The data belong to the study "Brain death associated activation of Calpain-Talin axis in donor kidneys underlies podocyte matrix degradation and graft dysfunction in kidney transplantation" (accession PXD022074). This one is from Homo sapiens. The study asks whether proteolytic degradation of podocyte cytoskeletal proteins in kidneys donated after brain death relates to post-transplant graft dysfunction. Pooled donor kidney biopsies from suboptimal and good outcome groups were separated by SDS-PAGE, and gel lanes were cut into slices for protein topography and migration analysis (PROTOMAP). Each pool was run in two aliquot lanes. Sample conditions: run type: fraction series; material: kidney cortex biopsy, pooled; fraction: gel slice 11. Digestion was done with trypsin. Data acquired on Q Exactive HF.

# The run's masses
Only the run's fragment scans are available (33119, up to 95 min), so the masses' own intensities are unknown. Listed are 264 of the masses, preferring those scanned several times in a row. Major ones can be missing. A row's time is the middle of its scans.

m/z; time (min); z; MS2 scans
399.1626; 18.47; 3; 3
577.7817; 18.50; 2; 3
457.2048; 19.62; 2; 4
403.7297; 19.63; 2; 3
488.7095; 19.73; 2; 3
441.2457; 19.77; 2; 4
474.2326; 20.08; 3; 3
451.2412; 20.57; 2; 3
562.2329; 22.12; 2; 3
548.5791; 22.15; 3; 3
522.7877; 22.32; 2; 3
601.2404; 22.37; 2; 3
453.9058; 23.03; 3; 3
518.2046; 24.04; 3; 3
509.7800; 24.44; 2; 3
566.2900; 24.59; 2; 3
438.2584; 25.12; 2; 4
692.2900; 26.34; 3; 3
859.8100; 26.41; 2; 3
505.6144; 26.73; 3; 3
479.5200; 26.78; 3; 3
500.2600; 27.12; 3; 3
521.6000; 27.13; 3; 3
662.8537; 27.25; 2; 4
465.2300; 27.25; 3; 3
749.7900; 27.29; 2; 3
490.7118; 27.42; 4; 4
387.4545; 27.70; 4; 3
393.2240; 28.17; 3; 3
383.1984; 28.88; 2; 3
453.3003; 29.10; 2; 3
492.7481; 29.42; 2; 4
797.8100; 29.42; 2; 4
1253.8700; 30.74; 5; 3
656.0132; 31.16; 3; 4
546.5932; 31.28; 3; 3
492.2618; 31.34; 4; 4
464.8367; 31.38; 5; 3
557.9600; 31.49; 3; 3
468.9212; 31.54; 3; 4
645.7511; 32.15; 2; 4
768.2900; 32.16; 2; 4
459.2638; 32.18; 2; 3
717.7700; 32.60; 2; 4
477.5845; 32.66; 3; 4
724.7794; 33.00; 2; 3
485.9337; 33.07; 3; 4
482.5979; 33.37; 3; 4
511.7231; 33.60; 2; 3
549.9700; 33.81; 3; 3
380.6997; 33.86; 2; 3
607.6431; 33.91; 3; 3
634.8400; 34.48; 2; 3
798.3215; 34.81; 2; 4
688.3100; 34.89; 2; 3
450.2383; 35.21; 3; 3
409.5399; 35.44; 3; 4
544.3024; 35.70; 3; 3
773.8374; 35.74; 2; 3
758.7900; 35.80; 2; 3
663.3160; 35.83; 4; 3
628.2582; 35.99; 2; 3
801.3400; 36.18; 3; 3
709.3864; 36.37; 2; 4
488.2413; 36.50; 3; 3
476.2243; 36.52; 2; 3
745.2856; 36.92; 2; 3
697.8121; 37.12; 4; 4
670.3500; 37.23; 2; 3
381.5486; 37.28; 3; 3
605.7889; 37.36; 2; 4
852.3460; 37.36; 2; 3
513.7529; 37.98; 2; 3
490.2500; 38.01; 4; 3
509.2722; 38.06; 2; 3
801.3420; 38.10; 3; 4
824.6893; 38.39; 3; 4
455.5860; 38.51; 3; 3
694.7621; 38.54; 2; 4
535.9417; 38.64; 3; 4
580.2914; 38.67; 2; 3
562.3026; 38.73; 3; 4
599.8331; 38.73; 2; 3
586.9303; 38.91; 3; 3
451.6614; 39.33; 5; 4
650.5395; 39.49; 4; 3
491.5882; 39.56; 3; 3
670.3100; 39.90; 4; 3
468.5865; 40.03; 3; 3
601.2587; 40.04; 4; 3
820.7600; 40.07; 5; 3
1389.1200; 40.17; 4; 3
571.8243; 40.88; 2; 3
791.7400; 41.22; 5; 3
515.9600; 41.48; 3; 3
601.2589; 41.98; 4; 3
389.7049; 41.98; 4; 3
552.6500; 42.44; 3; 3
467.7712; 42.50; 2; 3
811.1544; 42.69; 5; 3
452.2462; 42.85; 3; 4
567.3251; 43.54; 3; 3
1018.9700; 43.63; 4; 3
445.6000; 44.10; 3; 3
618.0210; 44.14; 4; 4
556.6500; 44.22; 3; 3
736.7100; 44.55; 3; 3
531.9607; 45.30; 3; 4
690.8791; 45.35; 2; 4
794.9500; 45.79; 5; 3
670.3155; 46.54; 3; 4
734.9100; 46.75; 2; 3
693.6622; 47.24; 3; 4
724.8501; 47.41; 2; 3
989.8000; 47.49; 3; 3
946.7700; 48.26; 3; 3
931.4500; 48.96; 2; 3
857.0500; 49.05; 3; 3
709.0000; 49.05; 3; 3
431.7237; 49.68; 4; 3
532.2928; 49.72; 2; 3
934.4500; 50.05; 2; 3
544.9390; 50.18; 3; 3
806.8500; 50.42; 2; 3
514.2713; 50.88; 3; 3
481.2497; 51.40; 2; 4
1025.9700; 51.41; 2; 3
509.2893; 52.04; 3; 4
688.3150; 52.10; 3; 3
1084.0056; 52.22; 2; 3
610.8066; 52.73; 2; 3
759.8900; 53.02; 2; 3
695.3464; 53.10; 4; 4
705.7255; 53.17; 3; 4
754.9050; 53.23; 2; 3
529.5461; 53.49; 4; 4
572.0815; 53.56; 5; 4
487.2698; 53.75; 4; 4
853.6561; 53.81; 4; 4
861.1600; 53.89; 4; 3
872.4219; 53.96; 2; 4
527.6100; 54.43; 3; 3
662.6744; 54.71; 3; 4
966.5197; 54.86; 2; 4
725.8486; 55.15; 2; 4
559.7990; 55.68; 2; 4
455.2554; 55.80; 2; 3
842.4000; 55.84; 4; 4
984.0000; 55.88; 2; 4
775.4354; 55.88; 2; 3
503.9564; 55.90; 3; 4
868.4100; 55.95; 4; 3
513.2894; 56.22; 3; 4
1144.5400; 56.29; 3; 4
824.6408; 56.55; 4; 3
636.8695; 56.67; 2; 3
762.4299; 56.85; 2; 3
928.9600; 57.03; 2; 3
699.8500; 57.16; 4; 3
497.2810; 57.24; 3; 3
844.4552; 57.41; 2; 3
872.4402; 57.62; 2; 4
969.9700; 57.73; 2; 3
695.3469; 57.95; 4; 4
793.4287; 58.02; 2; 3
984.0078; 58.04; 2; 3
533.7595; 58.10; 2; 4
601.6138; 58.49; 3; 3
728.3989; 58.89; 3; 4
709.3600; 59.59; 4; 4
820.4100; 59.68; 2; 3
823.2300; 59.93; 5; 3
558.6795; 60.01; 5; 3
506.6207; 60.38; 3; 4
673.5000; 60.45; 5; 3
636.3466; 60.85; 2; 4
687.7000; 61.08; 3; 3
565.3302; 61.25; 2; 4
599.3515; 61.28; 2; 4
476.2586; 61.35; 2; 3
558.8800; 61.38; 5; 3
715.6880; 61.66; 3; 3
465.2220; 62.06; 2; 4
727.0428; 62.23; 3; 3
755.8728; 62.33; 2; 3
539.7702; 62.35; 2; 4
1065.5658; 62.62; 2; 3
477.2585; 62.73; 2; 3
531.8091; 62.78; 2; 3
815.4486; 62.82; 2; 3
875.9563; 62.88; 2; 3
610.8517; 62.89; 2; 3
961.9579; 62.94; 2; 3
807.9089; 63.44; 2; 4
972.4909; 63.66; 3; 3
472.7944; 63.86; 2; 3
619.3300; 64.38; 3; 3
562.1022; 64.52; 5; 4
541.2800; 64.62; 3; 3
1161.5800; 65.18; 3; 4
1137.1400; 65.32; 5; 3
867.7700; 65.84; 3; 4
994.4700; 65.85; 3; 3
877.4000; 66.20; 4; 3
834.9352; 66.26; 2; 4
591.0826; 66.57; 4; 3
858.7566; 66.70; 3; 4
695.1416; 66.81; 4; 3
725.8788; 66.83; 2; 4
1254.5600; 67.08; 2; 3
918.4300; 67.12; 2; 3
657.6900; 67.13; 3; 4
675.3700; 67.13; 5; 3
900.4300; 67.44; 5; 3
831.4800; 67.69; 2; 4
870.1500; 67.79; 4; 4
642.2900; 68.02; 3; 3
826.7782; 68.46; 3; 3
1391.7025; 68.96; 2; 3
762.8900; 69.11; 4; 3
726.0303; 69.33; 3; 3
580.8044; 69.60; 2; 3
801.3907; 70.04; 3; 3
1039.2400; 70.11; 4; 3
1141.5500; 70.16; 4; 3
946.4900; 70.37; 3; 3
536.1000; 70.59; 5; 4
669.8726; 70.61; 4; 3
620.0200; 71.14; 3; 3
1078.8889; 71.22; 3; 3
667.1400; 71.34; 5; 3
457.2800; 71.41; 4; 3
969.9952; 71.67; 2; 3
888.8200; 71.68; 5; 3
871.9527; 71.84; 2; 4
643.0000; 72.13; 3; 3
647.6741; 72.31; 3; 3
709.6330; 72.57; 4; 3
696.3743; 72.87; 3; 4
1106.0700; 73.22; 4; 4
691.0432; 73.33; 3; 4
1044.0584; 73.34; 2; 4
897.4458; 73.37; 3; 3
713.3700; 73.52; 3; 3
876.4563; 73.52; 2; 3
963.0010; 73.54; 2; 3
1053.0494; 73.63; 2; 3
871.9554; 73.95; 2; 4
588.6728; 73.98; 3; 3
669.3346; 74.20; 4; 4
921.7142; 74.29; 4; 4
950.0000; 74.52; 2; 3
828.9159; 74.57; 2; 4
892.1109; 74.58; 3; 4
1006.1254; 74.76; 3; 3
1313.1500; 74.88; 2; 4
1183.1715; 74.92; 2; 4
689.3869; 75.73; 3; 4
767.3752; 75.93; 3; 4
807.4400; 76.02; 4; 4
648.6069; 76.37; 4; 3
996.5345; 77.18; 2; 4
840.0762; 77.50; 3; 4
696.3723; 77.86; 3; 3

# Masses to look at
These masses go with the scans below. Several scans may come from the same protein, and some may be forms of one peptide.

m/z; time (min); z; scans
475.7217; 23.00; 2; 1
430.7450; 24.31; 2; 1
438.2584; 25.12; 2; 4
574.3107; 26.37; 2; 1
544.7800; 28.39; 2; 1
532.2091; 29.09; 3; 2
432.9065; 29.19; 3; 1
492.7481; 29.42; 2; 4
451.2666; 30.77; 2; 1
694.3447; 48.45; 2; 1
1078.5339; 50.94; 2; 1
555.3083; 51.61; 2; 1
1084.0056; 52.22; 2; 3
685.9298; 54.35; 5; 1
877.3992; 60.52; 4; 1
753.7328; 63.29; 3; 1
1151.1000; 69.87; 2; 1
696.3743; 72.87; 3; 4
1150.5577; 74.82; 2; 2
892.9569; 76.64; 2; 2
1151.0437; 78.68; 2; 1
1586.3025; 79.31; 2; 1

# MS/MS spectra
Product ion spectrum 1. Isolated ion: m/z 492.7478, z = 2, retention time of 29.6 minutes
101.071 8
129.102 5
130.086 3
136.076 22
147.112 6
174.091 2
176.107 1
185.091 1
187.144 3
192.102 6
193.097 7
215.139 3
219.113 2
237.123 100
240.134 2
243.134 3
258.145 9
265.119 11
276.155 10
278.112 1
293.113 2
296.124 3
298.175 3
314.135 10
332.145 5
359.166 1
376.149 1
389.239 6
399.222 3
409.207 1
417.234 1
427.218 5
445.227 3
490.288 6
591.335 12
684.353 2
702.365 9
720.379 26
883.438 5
Putative peptide: TYETTLEK - 99%
Source protein: Albumin (ALB, P02768)
What each peak is: [(129.102, "y1-H2O"), (130.086, "y1-NH3"), (136.076, "Imm-Y"), (147.112, "y1"), (187.144, "internal TL-CO"), (215.139, "internal TL"), (237.123, "a2"), (243.134, "internal LE"), (258.145, "y2-H2O"), (265.119, "b2"), (276.155, "y2"), (293.113, "internal YE"), (314.135, "internal ETT-H2O"), (332.145, "internal ETT"), (376.149, "b3-H2O"), (389.239, "y3"), (445.227, "internal ETTL"), (490.288, "y4"), (591.335, "y5"), (702.365, "y6-H2O"), (720.379, "y6"), (883.438, "y7")]

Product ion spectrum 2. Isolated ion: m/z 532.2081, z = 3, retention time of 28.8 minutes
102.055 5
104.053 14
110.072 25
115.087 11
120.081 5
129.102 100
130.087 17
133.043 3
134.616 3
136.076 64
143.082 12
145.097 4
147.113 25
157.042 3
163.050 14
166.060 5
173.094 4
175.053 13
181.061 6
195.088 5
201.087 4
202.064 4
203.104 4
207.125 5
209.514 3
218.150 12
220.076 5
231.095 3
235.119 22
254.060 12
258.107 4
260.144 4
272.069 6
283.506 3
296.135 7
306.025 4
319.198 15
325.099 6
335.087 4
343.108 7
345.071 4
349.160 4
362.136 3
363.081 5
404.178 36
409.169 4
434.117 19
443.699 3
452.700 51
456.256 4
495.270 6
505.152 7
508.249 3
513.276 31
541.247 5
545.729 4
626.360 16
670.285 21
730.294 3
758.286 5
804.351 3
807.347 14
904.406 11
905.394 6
Putative peptide: (+42.01)-C(+57.02)C(+57.02)AAADPHEC(+57.02)YAK - 90%
Source protein: Albumin (ALB, P02768)
What each peak is: [(102.055, "Imm-E"), (110.072, "Imm-H"), (115.087, "internal AA-CO"), (129.102, "y1-H2O"), (130.087, "y1-NH3"), (133.043, "Imm-C(cam)"), (136.076, "Imm-Y"), (143.082, "internal AA"), (147.113, "y1"), (175.053, "a1"), (207.125, "internal PH-CO"), (218.150, "y2"), (235.119, "internal PH"), (258.107, "internal AAD"), (335.087, "a2"), (345.071, "b2-H2O"), (363.081, "b2"), (404.178, "y6(2+)"), (434.117, "b3"), (443.699, "y7-H2O(2+)"), (452.700, "y7(2+)"), (505.152, "b4"), (541.247, "y4"), (545.729, "y9(2+)"), (670.285, "y5"), (807.347, "y6"), (904.406, "y7")]

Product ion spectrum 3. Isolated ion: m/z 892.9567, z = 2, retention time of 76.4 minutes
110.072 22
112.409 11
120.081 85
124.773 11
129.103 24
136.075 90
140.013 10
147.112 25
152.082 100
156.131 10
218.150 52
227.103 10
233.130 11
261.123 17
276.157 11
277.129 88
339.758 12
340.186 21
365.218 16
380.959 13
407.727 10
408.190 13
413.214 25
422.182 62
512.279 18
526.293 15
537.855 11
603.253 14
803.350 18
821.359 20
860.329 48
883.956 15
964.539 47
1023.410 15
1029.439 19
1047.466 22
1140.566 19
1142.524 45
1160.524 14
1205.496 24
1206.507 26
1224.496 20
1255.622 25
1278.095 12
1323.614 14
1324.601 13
Putative peptide: none found

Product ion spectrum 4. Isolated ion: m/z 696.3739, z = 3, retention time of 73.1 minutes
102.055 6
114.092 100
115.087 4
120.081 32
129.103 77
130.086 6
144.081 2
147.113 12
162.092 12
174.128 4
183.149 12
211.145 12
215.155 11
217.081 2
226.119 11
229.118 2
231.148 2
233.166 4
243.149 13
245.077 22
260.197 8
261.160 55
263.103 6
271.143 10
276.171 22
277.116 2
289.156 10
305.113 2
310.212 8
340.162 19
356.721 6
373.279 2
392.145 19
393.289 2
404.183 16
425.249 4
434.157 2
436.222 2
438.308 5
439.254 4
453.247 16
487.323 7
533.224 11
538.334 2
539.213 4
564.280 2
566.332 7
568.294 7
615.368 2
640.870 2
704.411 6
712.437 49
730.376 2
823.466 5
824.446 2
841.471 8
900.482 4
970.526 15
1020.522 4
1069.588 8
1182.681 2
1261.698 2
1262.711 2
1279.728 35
Putative peptide: (+42.01)-VFDEFKPLVEEPQNLIK - 90%
Source protein: Albumin (ALB, P02768)
What each peak is: [(102.055, "Imm-E"), (114.092, "a1"), (120.081, "Imm-F"), (129.103, "y1-H2O"), (130.086, "y1-NH3"), (147.113, "y1"), (183.149, "internal PL-CO"), (211.145, "internal PL"), (217.081, "internal DE-CO"), (226.119, "internal PQ"), (229.118, "internal VE"), (245.077, "internal DE"), (260.197, "y2"), (261.160, "a2"), (263.103, "internal FD"), (271.143, "b2-H2O"), (276.171, "internal FK"), (277.116, "internal EF"), (289.156, "b2"), (310.212, "internal PLV"), (340.162, "internal PQN"), (356.721, "y6(2+)"), (373.279, "y3"), (392.145, "internal FDE"), (404.183, "b3"), (438.308, "internal KPLV"), (439.254, "internal PLVE"), (453.247, "internal PQNL"), (487.323, "y4"), (533.224, "b4"), (539.213, "internal FDEF"), (566.332, "internal PQNLI"), (568.294, "internal PLVEE"), (704.411, "y12(2+)"), (712.437, "y6"), (823.466, "y7-H2O"), (824.446, "y7-NH3"), (841.471, "y7"), (970.526, "y8"), (1069.588, "y9"), (1182.681, "y10"), (1262.711, "y11-NH3"), (1279.728, "y11")]

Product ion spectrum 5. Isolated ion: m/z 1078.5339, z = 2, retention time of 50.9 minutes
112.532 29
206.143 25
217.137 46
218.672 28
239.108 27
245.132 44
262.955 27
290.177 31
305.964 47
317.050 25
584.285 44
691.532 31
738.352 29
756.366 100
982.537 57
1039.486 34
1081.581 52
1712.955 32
Putative peptide: LMETQEEDVVLLTAGEHNK - 90%
Source protein: Aspartate--tRNA ligase, mitochondrial (DARS2, Q6PI48)
What each peak is: [(217.137, "a2"), (245.132, "b2"), (584.285, "y5"), (738.352, "y7-H2O"), (756.366, "y7"), (982.537, "y9"), (1081.581, "y10")]

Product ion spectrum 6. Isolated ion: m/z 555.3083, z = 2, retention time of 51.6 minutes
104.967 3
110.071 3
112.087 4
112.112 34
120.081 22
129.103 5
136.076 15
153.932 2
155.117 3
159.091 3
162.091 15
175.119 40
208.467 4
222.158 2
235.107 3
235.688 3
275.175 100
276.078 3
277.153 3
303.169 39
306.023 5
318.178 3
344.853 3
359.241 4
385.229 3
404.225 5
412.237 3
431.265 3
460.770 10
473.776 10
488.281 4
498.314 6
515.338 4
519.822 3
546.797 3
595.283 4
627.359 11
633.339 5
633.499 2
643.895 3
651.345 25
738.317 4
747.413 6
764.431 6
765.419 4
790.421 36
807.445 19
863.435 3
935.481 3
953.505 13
Putative peptide: (+26.02)-YLYEIARR - 80%; alternatively none of these - 20%
Source protein: Albumin (ALB, P02768), if the peptide is right
What each peak is: [(112.087, "Imm-R-NH3"), (136.076, "Imm-Y"), (162.091, "a1"), (175.119, "y1"), (275.175, "a2"), (277.153, "internal LY"), (303.169, "b2"), (385.229, "y3-NH3"), (404.225, "y6(2+)"), (460.770, "y7(2+)"), (498.314, "y4-NH3"), (515.338, "y4"), (546.797, "precursor-NH3(2+)"), (595.283, "b4"), (627.359, "y5-NH3"), (790.421, "y6-NH3"), (807.445, "y6"), (935.481, "b7")]

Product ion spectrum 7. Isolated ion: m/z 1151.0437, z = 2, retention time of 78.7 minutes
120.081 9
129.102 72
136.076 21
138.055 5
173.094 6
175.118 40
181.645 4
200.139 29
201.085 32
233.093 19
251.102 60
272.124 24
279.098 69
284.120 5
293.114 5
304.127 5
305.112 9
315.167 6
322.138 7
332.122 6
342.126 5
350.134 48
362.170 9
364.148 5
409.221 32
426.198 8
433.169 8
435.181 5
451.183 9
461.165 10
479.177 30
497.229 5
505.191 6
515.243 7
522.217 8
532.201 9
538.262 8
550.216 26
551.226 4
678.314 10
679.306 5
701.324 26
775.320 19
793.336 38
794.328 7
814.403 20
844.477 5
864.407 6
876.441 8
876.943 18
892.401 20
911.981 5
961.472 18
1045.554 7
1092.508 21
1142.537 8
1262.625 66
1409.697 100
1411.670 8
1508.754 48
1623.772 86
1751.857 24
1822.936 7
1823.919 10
Putative peptide: N(+0.98)YAEAKDVFLGMFLYEYAR - 98%
Source protein: Albumin (ALB, P02768)
What each peak is: [(120.081, "Imm-F"), (136.076, "Imm-Y"), (175.118, "y1"), (200.139, "internal AK"), (201.085, "internal AE"), (251.102, "a2"), (272.124, "internal AEA"), (279.098, "b2"), (293.114, "internal YE"), (315.167, "internal AKD"), (322.138, "a3"), (332.122, "b3-H2O"), (350.134, "b3"), (362.170, "internal DVF"), (364.148, "internal YAE"), (409.221, "y3"), (451.183, "a4"), (461.165, "b4-H2O"), (479.177, "b4"), (522.217, "a5"), (532.201, "b5-H2O"), (538.262, "y4"), (550.216, "b5"), (678.314, "b6"), (701.324, "y5"), (775.320, "b7-H2O"), (793.336, "b7"), (814.403, "y6"), (864.407, "a8"), (876.441, "y14(2+)"), (892.401, "b8"), (911.981, "y15(2+)"), (961.472, "y7"), (1092.508, "y8"), (1142.537, "precursor-NH3(2+)"), (1262.625, "y10"), (1409.697, "y11"), (1508.754, "y12"), (1623.772, "y13"), (1751.857, "y14"), (1822.936, "y15")]

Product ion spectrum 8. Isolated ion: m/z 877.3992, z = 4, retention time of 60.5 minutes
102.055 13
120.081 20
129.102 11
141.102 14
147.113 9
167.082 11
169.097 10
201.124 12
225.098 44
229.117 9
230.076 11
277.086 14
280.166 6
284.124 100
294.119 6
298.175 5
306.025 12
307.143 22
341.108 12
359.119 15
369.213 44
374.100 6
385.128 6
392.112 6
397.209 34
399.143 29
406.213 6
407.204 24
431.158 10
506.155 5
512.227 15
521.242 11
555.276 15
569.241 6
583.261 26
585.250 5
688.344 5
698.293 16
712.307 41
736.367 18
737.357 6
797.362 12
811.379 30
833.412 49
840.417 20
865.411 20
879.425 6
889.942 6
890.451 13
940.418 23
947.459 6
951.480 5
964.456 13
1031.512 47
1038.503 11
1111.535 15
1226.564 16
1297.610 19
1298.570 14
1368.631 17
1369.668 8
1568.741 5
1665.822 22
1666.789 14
Putative peptide: SHC(+71.04)IAEVENDEM(+15.99)PADLPSLAADFVESKDVC(+57.02)K - 90%
Source protein: Albumin (ALB, P02768)
What each peak is: [(102.055, "Imm-E"), (120.081, "Imm-F"), (129.102, "y1-H2O"), (141.102, "internal PA-CO"), (147.113, "y1"), (169.097, "internal PA"), (201.124, "internal SL"), (225.098, "b2"), (229.117, "internal EV"), (230.076, "internal ND"), (277.086, "internal EM(+15.99)"), (280.166, "internal LPS-H2O"), (284.124, "internal PAD"), (298.175, "internal LPS"), (307.143, "y2"), (341.108, "internal END-H2O"), (359.119, "internal END"), (369.213, "internal PSLA"), (374.100, "internal DEM(+15.99)-H2O"), (392.112, "internal DEM(+15.99)"), (397.209, "internal PADL"), (399.143, "b3"), (406.213, "y3"), (431.158, "internal M(+15.99)PAD"), (506.155, "internal NDEM(+15.99)"), (512.227, "b4"), (521.242, "y4"), (555.276, "internal PSLAAD"), (583.261, "b5"), (585.250, "b10(2+)"), (712.307, "b6"), (736.367, "y6"), (811.379, "b7"), (833.412, "y15(2+)"), (865.411, "y7"), (889.942, "y16(2+)"), (890.451, "y16(2+) M+1"), (940.418, "b8"), (947.459, "y17(2+)"), (1031.512, "y19(2+)"), (1111.535, "y9"), (1226.564, "y10"), (1297.610, "y11"), (1368.631, "y12"), (1568.741, "y14"), (1665.822, "y15")]

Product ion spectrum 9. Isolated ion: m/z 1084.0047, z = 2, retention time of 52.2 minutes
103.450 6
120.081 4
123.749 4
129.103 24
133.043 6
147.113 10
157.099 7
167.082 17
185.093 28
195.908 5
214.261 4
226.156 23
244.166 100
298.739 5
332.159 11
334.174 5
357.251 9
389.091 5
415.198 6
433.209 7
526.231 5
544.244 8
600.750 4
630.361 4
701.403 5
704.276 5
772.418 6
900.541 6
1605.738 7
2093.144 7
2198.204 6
Putative peptide: (+42.01)-AAFTEC(+57.02)C(+57.02)QAADKAAC(+57.02)LLPK - 90%
Source protein: Albumin (ALB, P02768)
What each peak is: [(120.081, "Imm-F"), (129.103, "y1-H2O"), (133.043, "Imm-C(cam)"), (147.113, "y1"), (157.099, "a2"), (167.082, "b2-H2O"), (185.093, "b2"), (226.156, "y2-H2O"), (244.166, "y2"), (332.159, "b3"), (357.251, "y3"), (415.198, "b4-H2O"), (433.209, "b4"), (544.244, "b5-H2O"), (630.361, "y5"), (701.403, "y6"), (704.276, "b6-H2O"), (900.541, "y8"), (1605.738, "y14")]

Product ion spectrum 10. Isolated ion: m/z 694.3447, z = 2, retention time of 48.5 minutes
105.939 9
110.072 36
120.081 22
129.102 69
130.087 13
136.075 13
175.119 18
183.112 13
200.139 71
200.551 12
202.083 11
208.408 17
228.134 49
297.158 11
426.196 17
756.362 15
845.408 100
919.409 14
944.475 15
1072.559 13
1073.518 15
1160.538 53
Putative peptide: NLSEVPQC(+57.02)VWR - 99%
Source protein: Leucine-rich repeat-containing protein 40 (LRRC40, Q9H9A6)
What each peak is: [(175.119, "y1"), (200.139, "a2"), (228.134, "b2"), (297.158, "b3-H2O"), (426.196, "b4-H2O"), (845.408, "y6"), (944.475, "y7"), (1073.518, "y8")]

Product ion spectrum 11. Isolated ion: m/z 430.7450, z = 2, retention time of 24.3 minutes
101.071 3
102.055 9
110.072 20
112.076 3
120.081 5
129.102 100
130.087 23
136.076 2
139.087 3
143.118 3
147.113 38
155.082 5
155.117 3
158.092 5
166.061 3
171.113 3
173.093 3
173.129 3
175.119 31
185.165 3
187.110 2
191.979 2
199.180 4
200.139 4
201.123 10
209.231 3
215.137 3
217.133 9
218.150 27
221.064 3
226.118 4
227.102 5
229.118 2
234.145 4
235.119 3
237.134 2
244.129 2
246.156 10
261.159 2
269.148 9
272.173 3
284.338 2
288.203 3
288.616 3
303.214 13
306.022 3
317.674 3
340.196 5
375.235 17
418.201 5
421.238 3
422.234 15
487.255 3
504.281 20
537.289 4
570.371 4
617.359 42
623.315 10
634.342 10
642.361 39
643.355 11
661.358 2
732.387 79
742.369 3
Putative peptide: KDIESIR - 99%
Source protein: Aspartate--tRNA ligase, mitochondrial (DARS2, Q6PI48)
What each peak is: [(102.055, "Imm-E"), (158.092, "y1-NH3"), (175.119, "y1"), (226.118, "b2-H2O"), (227.102, "b2-NH3"), (235.119, "b4-NH3(2+)"), (244.129, "b2"), (288.203, "y2"), (375.235, "y3"), (422.234, "precursor-NH3(2+)"), (487.255, "y4-NH3"), (504.281, "y4"), (617.359, "y5"), (732.387, "y6")]

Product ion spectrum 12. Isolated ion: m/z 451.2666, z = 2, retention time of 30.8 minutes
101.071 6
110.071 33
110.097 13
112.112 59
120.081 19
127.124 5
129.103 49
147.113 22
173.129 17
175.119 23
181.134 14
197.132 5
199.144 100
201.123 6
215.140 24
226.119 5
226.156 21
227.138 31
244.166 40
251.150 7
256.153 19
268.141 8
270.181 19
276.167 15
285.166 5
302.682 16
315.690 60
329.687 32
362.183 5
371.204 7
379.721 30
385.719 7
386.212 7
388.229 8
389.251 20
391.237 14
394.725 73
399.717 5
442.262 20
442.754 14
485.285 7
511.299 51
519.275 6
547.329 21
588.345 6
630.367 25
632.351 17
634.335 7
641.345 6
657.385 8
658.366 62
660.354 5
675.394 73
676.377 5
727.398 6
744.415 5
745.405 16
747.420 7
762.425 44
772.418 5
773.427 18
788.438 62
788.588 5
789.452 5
Putative peptide: (+26.02)-LSQRFPK - 60%; alternatively none of these - 40%
Source protein: Albumin (ALB, P02768), if the peptide is right
What each peak is: [(101.071, "Imm-Q"), (112.112, "a1"), (120.081, "Imm-F"), (129.103, "y1-H2O"), (147.113, "y1"), (199.144, "a2"), (226.156, "y2-H2O"), (227.138, "b2"), (244.166, "y2"), (256.153, "b4(2+)"), (285.166, "internal QR"), (329.687, "b5(2+)"), (391.237, "y3"), (442.262, "precursor-H2O(2+)"), (442.754, "precursor-NH3(2+)"), (511.299, "b4"), (641.345, "b5-NH3"), (658.366, "b5"), (675.394, "y5"), (744.415, "y6-H2O"), (745.405, "y6-NH3"), (762.425, "y6")]

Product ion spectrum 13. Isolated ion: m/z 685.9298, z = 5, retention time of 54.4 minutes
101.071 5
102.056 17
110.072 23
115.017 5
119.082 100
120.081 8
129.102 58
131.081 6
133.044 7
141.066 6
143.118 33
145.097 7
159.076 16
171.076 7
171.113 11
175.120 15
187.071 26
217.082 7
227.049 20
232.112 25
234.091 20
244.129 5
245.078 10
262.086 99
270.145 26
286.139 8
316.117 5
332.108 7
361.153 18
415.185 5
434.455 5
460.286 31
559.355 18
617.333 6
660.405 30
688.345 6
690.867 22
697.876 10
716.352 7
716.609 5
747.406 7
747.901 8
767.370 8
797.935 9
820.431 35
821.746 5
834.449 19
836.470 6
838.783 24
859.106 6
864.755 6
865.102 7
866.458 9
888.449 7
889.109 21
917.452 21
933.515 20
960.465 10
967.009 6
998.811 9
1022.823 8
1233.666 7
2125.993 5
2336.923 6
Putative peptide: TC(+57.02)VADESAENC(+71.04)DKSLHTLFGDKLC(+57.02)TVATLR - 60%; alternatively none of these - 40%
Source protein: Albumin (ALB, P02768), if the peptide is right
What each peak is: [(102.056, "Imm-E"), (110.072, "Imm-H"), (120.081, "Imm-F"), (131.081, "internal SA-CO"), (133.044, "Imm-C(cam)"), (141.066, "internal SA-H2O"), (143.118, "internal VA-CO"), (159.076, "internal SA"), (171.113, "internal VA"), (175.120, "y1"), (187.071, "internal AD"), (217.082, "internal ES"), (234.091, "a2"), (244.129, "internal DK"), (245.078, "internal DE"), (262.086, "b2"), (286.139, "internal VAD"), (332.108, "internal DES"), (361.153, "b3"), (460.286, "y4"), (559.355, "y5"), (617.333, "y11(2+)"), (660.405, "y6"), (690.867, "y12(2+)"), (747.406, "y13(2+)"), (747.901, "y13(2+) M+1"), (797.935, "y14(2+)"), (820.431, "y7"), (821.746, "y21(3+)"), (864.755, "y22(3+)"), (866.458, "y15(2+)"), (888.449, "y23(3+)"), (917.452, "y24(3+)"), (933.515, "y8"), (960.465, "y25(3+)"), (998.811, "y26(3+)"), (1233.666, "y11")]

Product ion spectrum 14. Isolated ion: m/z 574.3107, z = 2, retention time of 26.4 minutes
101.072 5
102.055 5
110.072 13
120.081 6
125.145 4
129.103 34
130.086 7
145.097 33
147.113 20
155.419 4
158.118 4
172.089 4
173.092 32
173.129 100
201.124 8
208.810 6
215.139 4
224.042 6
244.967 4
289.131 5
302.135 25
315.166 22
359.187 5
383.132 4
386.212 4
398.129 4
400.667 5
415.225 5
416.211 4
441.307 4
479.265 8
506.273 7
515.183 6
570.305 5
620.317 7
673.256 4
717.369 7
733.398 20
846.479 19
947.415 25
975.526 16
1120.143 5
Putative peptide: TAELLNAC(+57.02)KK - 99%
Source protein: Aspartate--tRNA ligase, mitochondrial (DARS2, Q6PI48)
What each peak is: [(102.055, "Imm-E"), (129.103, "y1-H2O"), (130.086, "y1-NH3"), (145.097, "a2"), (147.113, "y1"), (173.092, "b2"), (302.135, "b3"), (415.225, "b4"), (479.265, "y8-H2O(2+)"), (506.273, "y4"), (620.317, "y5"), (733.398, "y6"), (846.479, "y7"), (975.526, "y8")]

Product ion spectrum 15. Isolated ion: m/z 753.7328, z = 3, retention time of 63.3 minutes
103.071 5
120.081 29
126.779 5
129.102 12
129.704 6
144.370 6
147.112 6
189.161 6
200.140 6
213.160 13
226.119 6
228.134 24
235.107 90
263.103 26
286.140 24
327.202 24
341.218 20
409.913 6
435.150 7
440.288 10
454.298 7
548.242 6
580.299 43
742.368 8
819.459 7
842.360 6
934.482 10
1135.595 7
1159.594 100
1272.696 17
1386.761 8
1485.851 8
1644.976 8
Putative peptide: DFDGLVQVIIPQDESAASVKK - 90%
Source protein: Aspartate--tRNA ligase, mitochondrial (DARS2, Q6PI48)
What each peak is: [(120.081, "Imm-F"), (129.102, "y1-H2O"), (147.112, "y1"), (200.140, "internal VQ-CO"), (213.160, "internal LV"), (226.119, "internal PQ"), (228.134, "internal VQ"), (235.107, "a2"), (263.103, "b2"), (286.140, "internal DGL"), (327.202, "internal VQV"), (341.218, "internal LVQ"), (435.150, "b4"), (440.288, "internal LVQV"), (548.242, "b5"), (580.299, "y11(2+)"), (819.459, "y8"), (934.482, "y9"), (1159.594, "y11")]

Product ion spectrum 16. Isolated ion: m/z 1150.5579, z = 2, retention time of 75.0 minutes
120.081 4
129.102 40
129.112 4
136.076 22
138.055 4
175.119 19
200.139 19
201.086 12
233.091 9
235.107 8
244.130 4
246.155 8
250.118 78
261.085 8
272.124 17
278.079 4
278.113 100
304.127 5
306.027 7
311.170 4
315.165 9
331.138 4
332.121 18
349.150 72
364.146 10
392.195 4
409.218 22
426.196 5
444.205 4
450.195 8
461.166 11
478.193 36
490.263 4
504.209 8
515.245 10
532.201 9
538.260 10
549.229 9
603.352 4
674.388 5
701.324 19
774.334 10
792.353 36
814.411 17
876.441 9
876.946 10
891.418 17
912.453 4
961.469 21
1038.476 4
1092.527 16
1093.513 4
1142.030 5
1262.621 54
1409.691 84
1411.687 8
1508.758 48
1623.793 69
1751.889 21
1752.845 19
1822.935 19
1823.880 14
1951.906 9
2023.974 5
Compared with scan 7, this peptide measures about 0.97 Da lighter. Recurring here: that scan's y8, y10, y11, y12, y13, y14, y14(2+) and y15. Moved by the same mass: scan 7's b7 to 792.353, b8 to 891.418.
Putative peptide: NYAEAKDVFLGMFLYEYAR - 99%
Source protein: Albumin (ALB, P02768)
What each peak is: [(120.081, "Imm-F"), (129.112, "Imm-R"), (136.076, "Imm-Y"), (175.119, "y1"), (200.139, "internal AK"), (201.086, "internal AE"), (235.107, "internal YA"), (244.130, "internal KD"), (246.155, "y2"), (250.118, "a2"), (261.085, "b2-NH3"), (272.124, "internal AEA"), (278.113, "b2"), (315.165, "internal AKD"), (331.138, "b3-H2O"), (332.121, "b3-NH3"), (349.150, "b3"), (392.195, "y3-NH3"), (409.218, "y3"), (444.205, "internal EAKD"), (450.195, "a4"), (461.166, "b4-NH3"), (478.193, "b4"), (490.263, "internal KDVF"), (532.201, "b5-NH3"), (538.260, "y4"), (549.229, "b5"), (701.324, "y5"), (774.334, "b7-H2O"), (792.353, "b7"), (814.411, "y6"), (876.441, "y14(2+)"), (876.946, "y14(2+) M+1"), (891.418, "b8"), (961.469, "y7"), (1038.476, "b9"), (1092.527, "y8"), (1142.030, "precursor-NH3(2+)"), (1262.621, "y10"), (1409.691, "y11"), (1508.758, "y12"), (1623.793, "y13"), (1751.889, "y14"), (1822.935, "y15")]

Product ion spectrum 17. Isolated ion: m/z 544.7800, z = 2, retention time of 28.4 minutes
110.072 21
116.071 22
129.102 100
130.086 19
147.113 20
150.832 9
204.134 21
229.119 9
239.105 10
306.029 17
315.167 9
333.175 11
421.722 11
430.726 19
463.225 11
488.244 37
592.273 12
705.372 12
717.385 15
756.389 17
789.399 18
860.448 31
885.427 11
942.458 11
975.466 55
Putative peptide: LDE(+14.02)LRDEGK - 80%; alternatively none of these - 20%
Source protein: Albumin (ALB, P02768), if the peptide is right
What each peak is: [(129.102, "y1-H2O"), (130.086, "y1-NH3"), (147.113, "y1"), (204.134, "y2"), (229.119, "b2"), (315.167, "y3-H2O"), (333.175, "y3"), (421.722, "y7-H2O(2+)"), (430.726, "y7(2+)"), (463.225, "b8-NH3(2+)"), (488.244, "y8(2+)"), (717.385, "y6"), (756.389, "b6"), (860.448, "y7"), (885.427, "b7"), (942.458, "b8"), (975.466, "y8")]

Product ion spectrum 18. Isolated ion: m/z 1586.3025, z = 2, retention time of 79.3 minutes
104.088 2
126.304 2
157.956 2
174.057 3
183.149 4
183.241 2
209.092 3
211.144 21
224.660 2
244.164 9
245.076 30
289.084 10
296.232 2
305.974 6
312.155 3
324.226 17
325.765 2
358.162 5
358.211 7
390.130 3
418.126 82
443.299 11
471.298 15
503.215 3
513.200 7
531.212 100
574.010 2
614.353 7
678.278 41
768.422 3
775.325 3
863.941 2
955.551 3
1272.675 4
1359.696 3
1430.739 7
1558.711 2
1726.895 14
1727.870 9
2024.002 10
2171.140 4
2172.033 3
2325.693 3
Putative peptide: (+42.01)-MDELFPLIFPAEPAQASGPYVEIIEQPK - 99%
Source protein: Transcription factor p65 (RELA, Q04206)
What each peak is: [(174.057, "b1"), (183.149, "internal PL-CO"), (211.144, "internal PL"), (244.164, "y2"), (245.076, "internal DE"), (289.084, "b2"), (324.226, "internal PLI"), (358.162, "internal DEL"), (358.211, "internal LFP"), (390.130, "a3"), (418.126, "b3"), (471.298, "internal LFPL"), (503.215, "a4"), (513.200, "b4-H2O"), (531.212, "b4"), (614.353, "y5"), (678.278, "b5"), (775.325, "b6"), (863.941, "y16(2+)"), (955.551, "y8"), (1272.675, "y11"), (1359.696, "y12"), (1430.739, "y13"), (1726.895, "y16"), (2024.002, "y19"), (2171.140, "y20")]

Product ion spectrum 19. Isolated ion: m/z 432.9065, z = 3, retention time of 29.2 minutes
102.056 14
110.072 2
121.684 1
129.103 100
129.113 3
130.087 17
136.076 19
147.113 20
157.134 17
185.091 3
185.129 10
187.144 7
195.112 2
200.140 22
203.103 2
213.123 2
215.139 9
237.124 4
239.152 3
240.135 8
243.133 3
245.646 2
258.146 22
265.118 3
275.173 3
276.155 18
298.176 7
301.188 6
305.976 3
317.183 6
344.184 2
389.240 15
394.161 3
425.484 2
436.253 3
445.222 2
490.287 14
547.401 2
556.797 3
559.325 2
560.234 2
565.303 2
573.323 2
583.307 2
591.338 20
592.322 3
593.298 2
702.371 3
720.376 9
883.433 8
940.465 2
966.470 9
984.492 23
Relative to scan 1, the neutral mass is about 312.22 Da heavier. The peaks in common include that scan's y1, y2, y3, y4, y5, y6 and y7.
Putative peptide: LAKTYETTLEK - 99%
Source protein: Albumin (ALB, P02768)
What each peak is: [(102.056, "Imm-E"), (129.103, "y1-H2O"), (130.087, "y1-NH3"), (136.076, "Imm-Y"), (147.113, "y1"), (157.134, "a2"), (185.091, "internal TT-H2O"), (185.129, "b2"), (187.144, "internal TL-CO"), (200.140, "internal AK"), (203.103, "internal TT"), (215.139, "internal TL"), (237.124, "internal TY-CO"), (243.133, "internal LE"), (245.646, "y4(2+)"), (258.146, "y2-H2O"), (265.118, "internal TY"), (276.155, "y2"), (301.188, "internal AKT"), (344.184, "internal TLE"), (389.240, "y3"), (394.161, "internal TYE"), (490.287, "y4"), (556.797, "y9(2+)"), (559.325, "b5-H2O"), (573.323, "y5-H2O"), (583.307, "y10-H2O(2+)"), (591.338, "y5"), (592.322, "y10(2+)"), (702.371, "y6-H2O"), (720.376, "y6"), (883.433, "y7"), (966.470, "y8-H2O"), (984.492, "y8")]

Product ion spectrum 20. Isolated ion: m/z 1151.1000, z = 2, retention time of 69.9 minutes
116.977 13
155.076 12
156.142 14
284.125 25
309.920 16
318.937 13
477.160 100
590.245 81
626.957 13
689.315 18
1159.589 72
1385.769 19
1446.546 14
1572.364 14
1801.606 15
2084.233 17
Putative peptide: (+42.01)-DFDGLVQVIIPQDESAASVKK - 40%; alternatively none of these - 60%
Source protein: Aspartate--tRNA ligase, mitochondrial (DARS2, Q6PI48), if the peptide is right
What each peak is: [(477.160, "b4"), (590.245, "b5"), (689.315, "b6"), (1159.589, "y11"), (1385.769, "y13")]

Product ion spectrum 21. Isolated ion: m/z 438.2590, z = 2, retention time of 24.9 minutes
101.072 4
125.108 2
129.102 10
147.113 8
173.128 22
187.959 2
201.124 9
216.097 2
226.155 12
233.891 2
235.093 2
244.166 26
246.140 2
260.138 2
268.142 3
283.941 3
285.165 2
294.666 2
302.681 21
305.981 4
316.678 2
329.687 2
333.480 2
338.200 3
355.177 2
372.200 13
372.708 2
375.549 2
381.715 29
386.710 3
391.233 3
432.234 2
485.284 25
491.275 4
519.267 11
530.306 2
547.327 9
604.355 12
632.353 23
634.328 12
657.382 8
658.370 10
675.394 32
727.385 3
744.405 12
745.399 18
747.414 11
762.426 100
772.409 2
Putative peptide: LSQRFPK - 99%
Source protein: Albumin (ALB, P02768)
What each peak is: [(101.072, "Imm-Q"), (129.102, "y1-H2O"), (147.113, "y1"), (173.128, "a2"), (201.124, "b2"), (216.097, "internal SQ"), (226.155, "y2-H2O"), (244.166, "y2"), (285.165, "internal QR"), (316.678, "b5(2+)"), (329.687, "y5-NH3(2+)"), (338.200, "y5(2+)"), (372.200, "internal SQR"), (372.708, "y6-H2O(2+)"), (381.715, "y6(2+)"), (391.233, "y3"), (432.234, "internal QRF"), (485.284, "b4"), (519.267, "internal SQRF"), (530.306, "y4-NH3"), (604.355, "a5"), (632.353, "b5"), (658.370, "y5-NH3"), (675.394, "y5"), (745.399, "y6-NH3"), (762.426, "y6")]

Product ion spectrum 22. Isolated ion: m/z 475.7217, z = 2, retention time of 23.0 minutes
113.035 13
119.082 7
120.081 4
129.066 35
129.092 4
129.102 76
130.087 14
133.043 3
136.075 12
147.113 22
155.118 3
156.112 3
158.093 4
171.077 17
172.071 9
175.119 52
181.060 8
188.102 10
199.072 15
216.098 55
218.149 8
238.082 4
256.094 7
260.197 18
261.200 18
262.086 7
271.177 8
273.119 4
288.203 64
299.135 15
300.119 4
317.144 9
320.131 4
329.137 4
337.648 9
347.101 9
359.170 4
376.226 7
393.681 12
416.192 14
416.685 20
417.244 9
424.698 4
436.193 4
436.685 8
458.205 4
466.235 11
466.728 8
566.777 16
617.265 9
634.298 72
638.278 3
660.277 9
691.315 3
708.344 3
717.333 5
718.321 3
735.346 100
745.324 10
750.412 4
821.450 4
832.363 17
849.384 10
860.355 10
Putative peptide: TNTC(+57.02)GELR - 99%
Source protein: Aspartate--tRNA ligase, mitochondrial (DARS2, Q6PI48)
What each peak is: [(133.043, "Imm-C(cam)"), (158.093, "y1-NH3"), (175.119, "y1"), (188.102, "a2"), (199.072, "b2-NH3"), (216.098, "b2"), (262.086, "internal TC(+57.02)"), (271.177, "y2-NH3"), (288.203, "y2"), (299.135, "b3-H2O"), (300.119, "b3-NH3"), (317.144, "b3"), (347.101, "internal C(+57.02)GE"), (359.170, "y6-H2O(2+)"), (416.192, "y7-H2O(2+)"), (416.685, "y7-NH3(2+)"), (417.244, "y3"), (617.265, "y5-NH3"), (634.298, "y5"), (717.333, "y6-H2O"), (718.321, "y6-NH3"), (735.346, "y6"), (832.363, "y7-NH3"), (849.384, "y7")]

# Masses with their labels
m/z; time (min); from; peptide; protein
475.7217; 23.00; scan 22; TNTC(+57.02)GELR; DARS2
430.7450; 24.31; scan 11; KDIESIR; DARS2
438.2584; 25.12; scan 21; LSQRFPK; ALB
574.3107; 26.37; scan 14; TAELLNAC(+57.02)KK; DARS2
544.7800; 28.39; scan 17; LDE(+14.02)LRDEGK (uncertain); ALB, if the peptide is right
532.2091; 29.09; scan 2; (+42.01)-C(+57.02)C(+57.02)AAADPHEC(+57.02)YAK; ALB
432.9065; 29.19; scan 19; LAKTYETTLEK; ALB
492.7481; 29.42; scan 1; TYETTLEK; ALB
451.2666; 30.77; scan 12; (+26.02)-LSQRFPK (uncertain); ALB, if the peptide is right
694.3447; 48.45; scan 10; NLSEVPQC(+57.02)VWR; LRRC40
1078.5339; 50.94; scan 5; LMETQEEDVVLLTAGEHNK; DARS2
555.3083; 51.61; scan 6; (+26.02)-YLYEIARR (uncertain); ALB, if the peptide is right
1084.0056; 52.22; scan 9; (+42.01)-AAFTEC(+57.02)C(+57.02)QAADKAAC(+57.02)LLPK; ALB
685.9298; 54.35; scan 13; TC(+57.02)VADESAENC(+71.04)DKSLHTLFGDKLC(+57.02)TVATLR (uncertain); ALB, if the peptide is right
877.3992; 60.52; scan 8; SHC(+71.04)IAEVENDEM(+15.99)PADLPSLAADFVESKDVC(+57.02)K; ALB
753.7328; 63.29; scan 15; DFDGLVQVIIPQDESAASVKK; DARS2
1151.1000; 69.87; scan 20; (+42.01)-DFDGLVQVIIPQDESAASVKK (only a guess); DARS2, if the peptide is right
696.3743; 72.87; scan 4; (+42.01)-VFDEFKPLVEEPQNLIK; ALB
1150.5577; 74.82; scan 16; NYAEAKDVFLGMFLYEYAR; ALB
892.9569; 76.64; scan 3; unknown; -
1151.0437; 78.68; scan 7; N(+0.98)YAEAKDVFLGMFLYEYAR; ALB
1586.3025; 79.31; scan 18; (+42.01)-MDELFPLIFPAEPAQASGPYVEIIEQPK; RELA

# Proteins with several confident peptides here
- Scans 1, 2, 4, 7, 8, 9, 16, 19 and 21: 8 peptides of Albumin (ALB, P02768). These scans cover residues 187-205, 243-249, 311-360 and 373-413 of its 609 residues. Scans 6, 12, 13 and 17 may belong here too.
- Scans 5, 11, 14, 15 and 22: 5 peptides of Aspartate--tRNA ligase, mitochondrial (DARS2, Q6PI48). These scans cover residues 51-58, 85-105, 145-154, 382-388 and 429-447 of its 645 residues. Scan 20 may belong here too.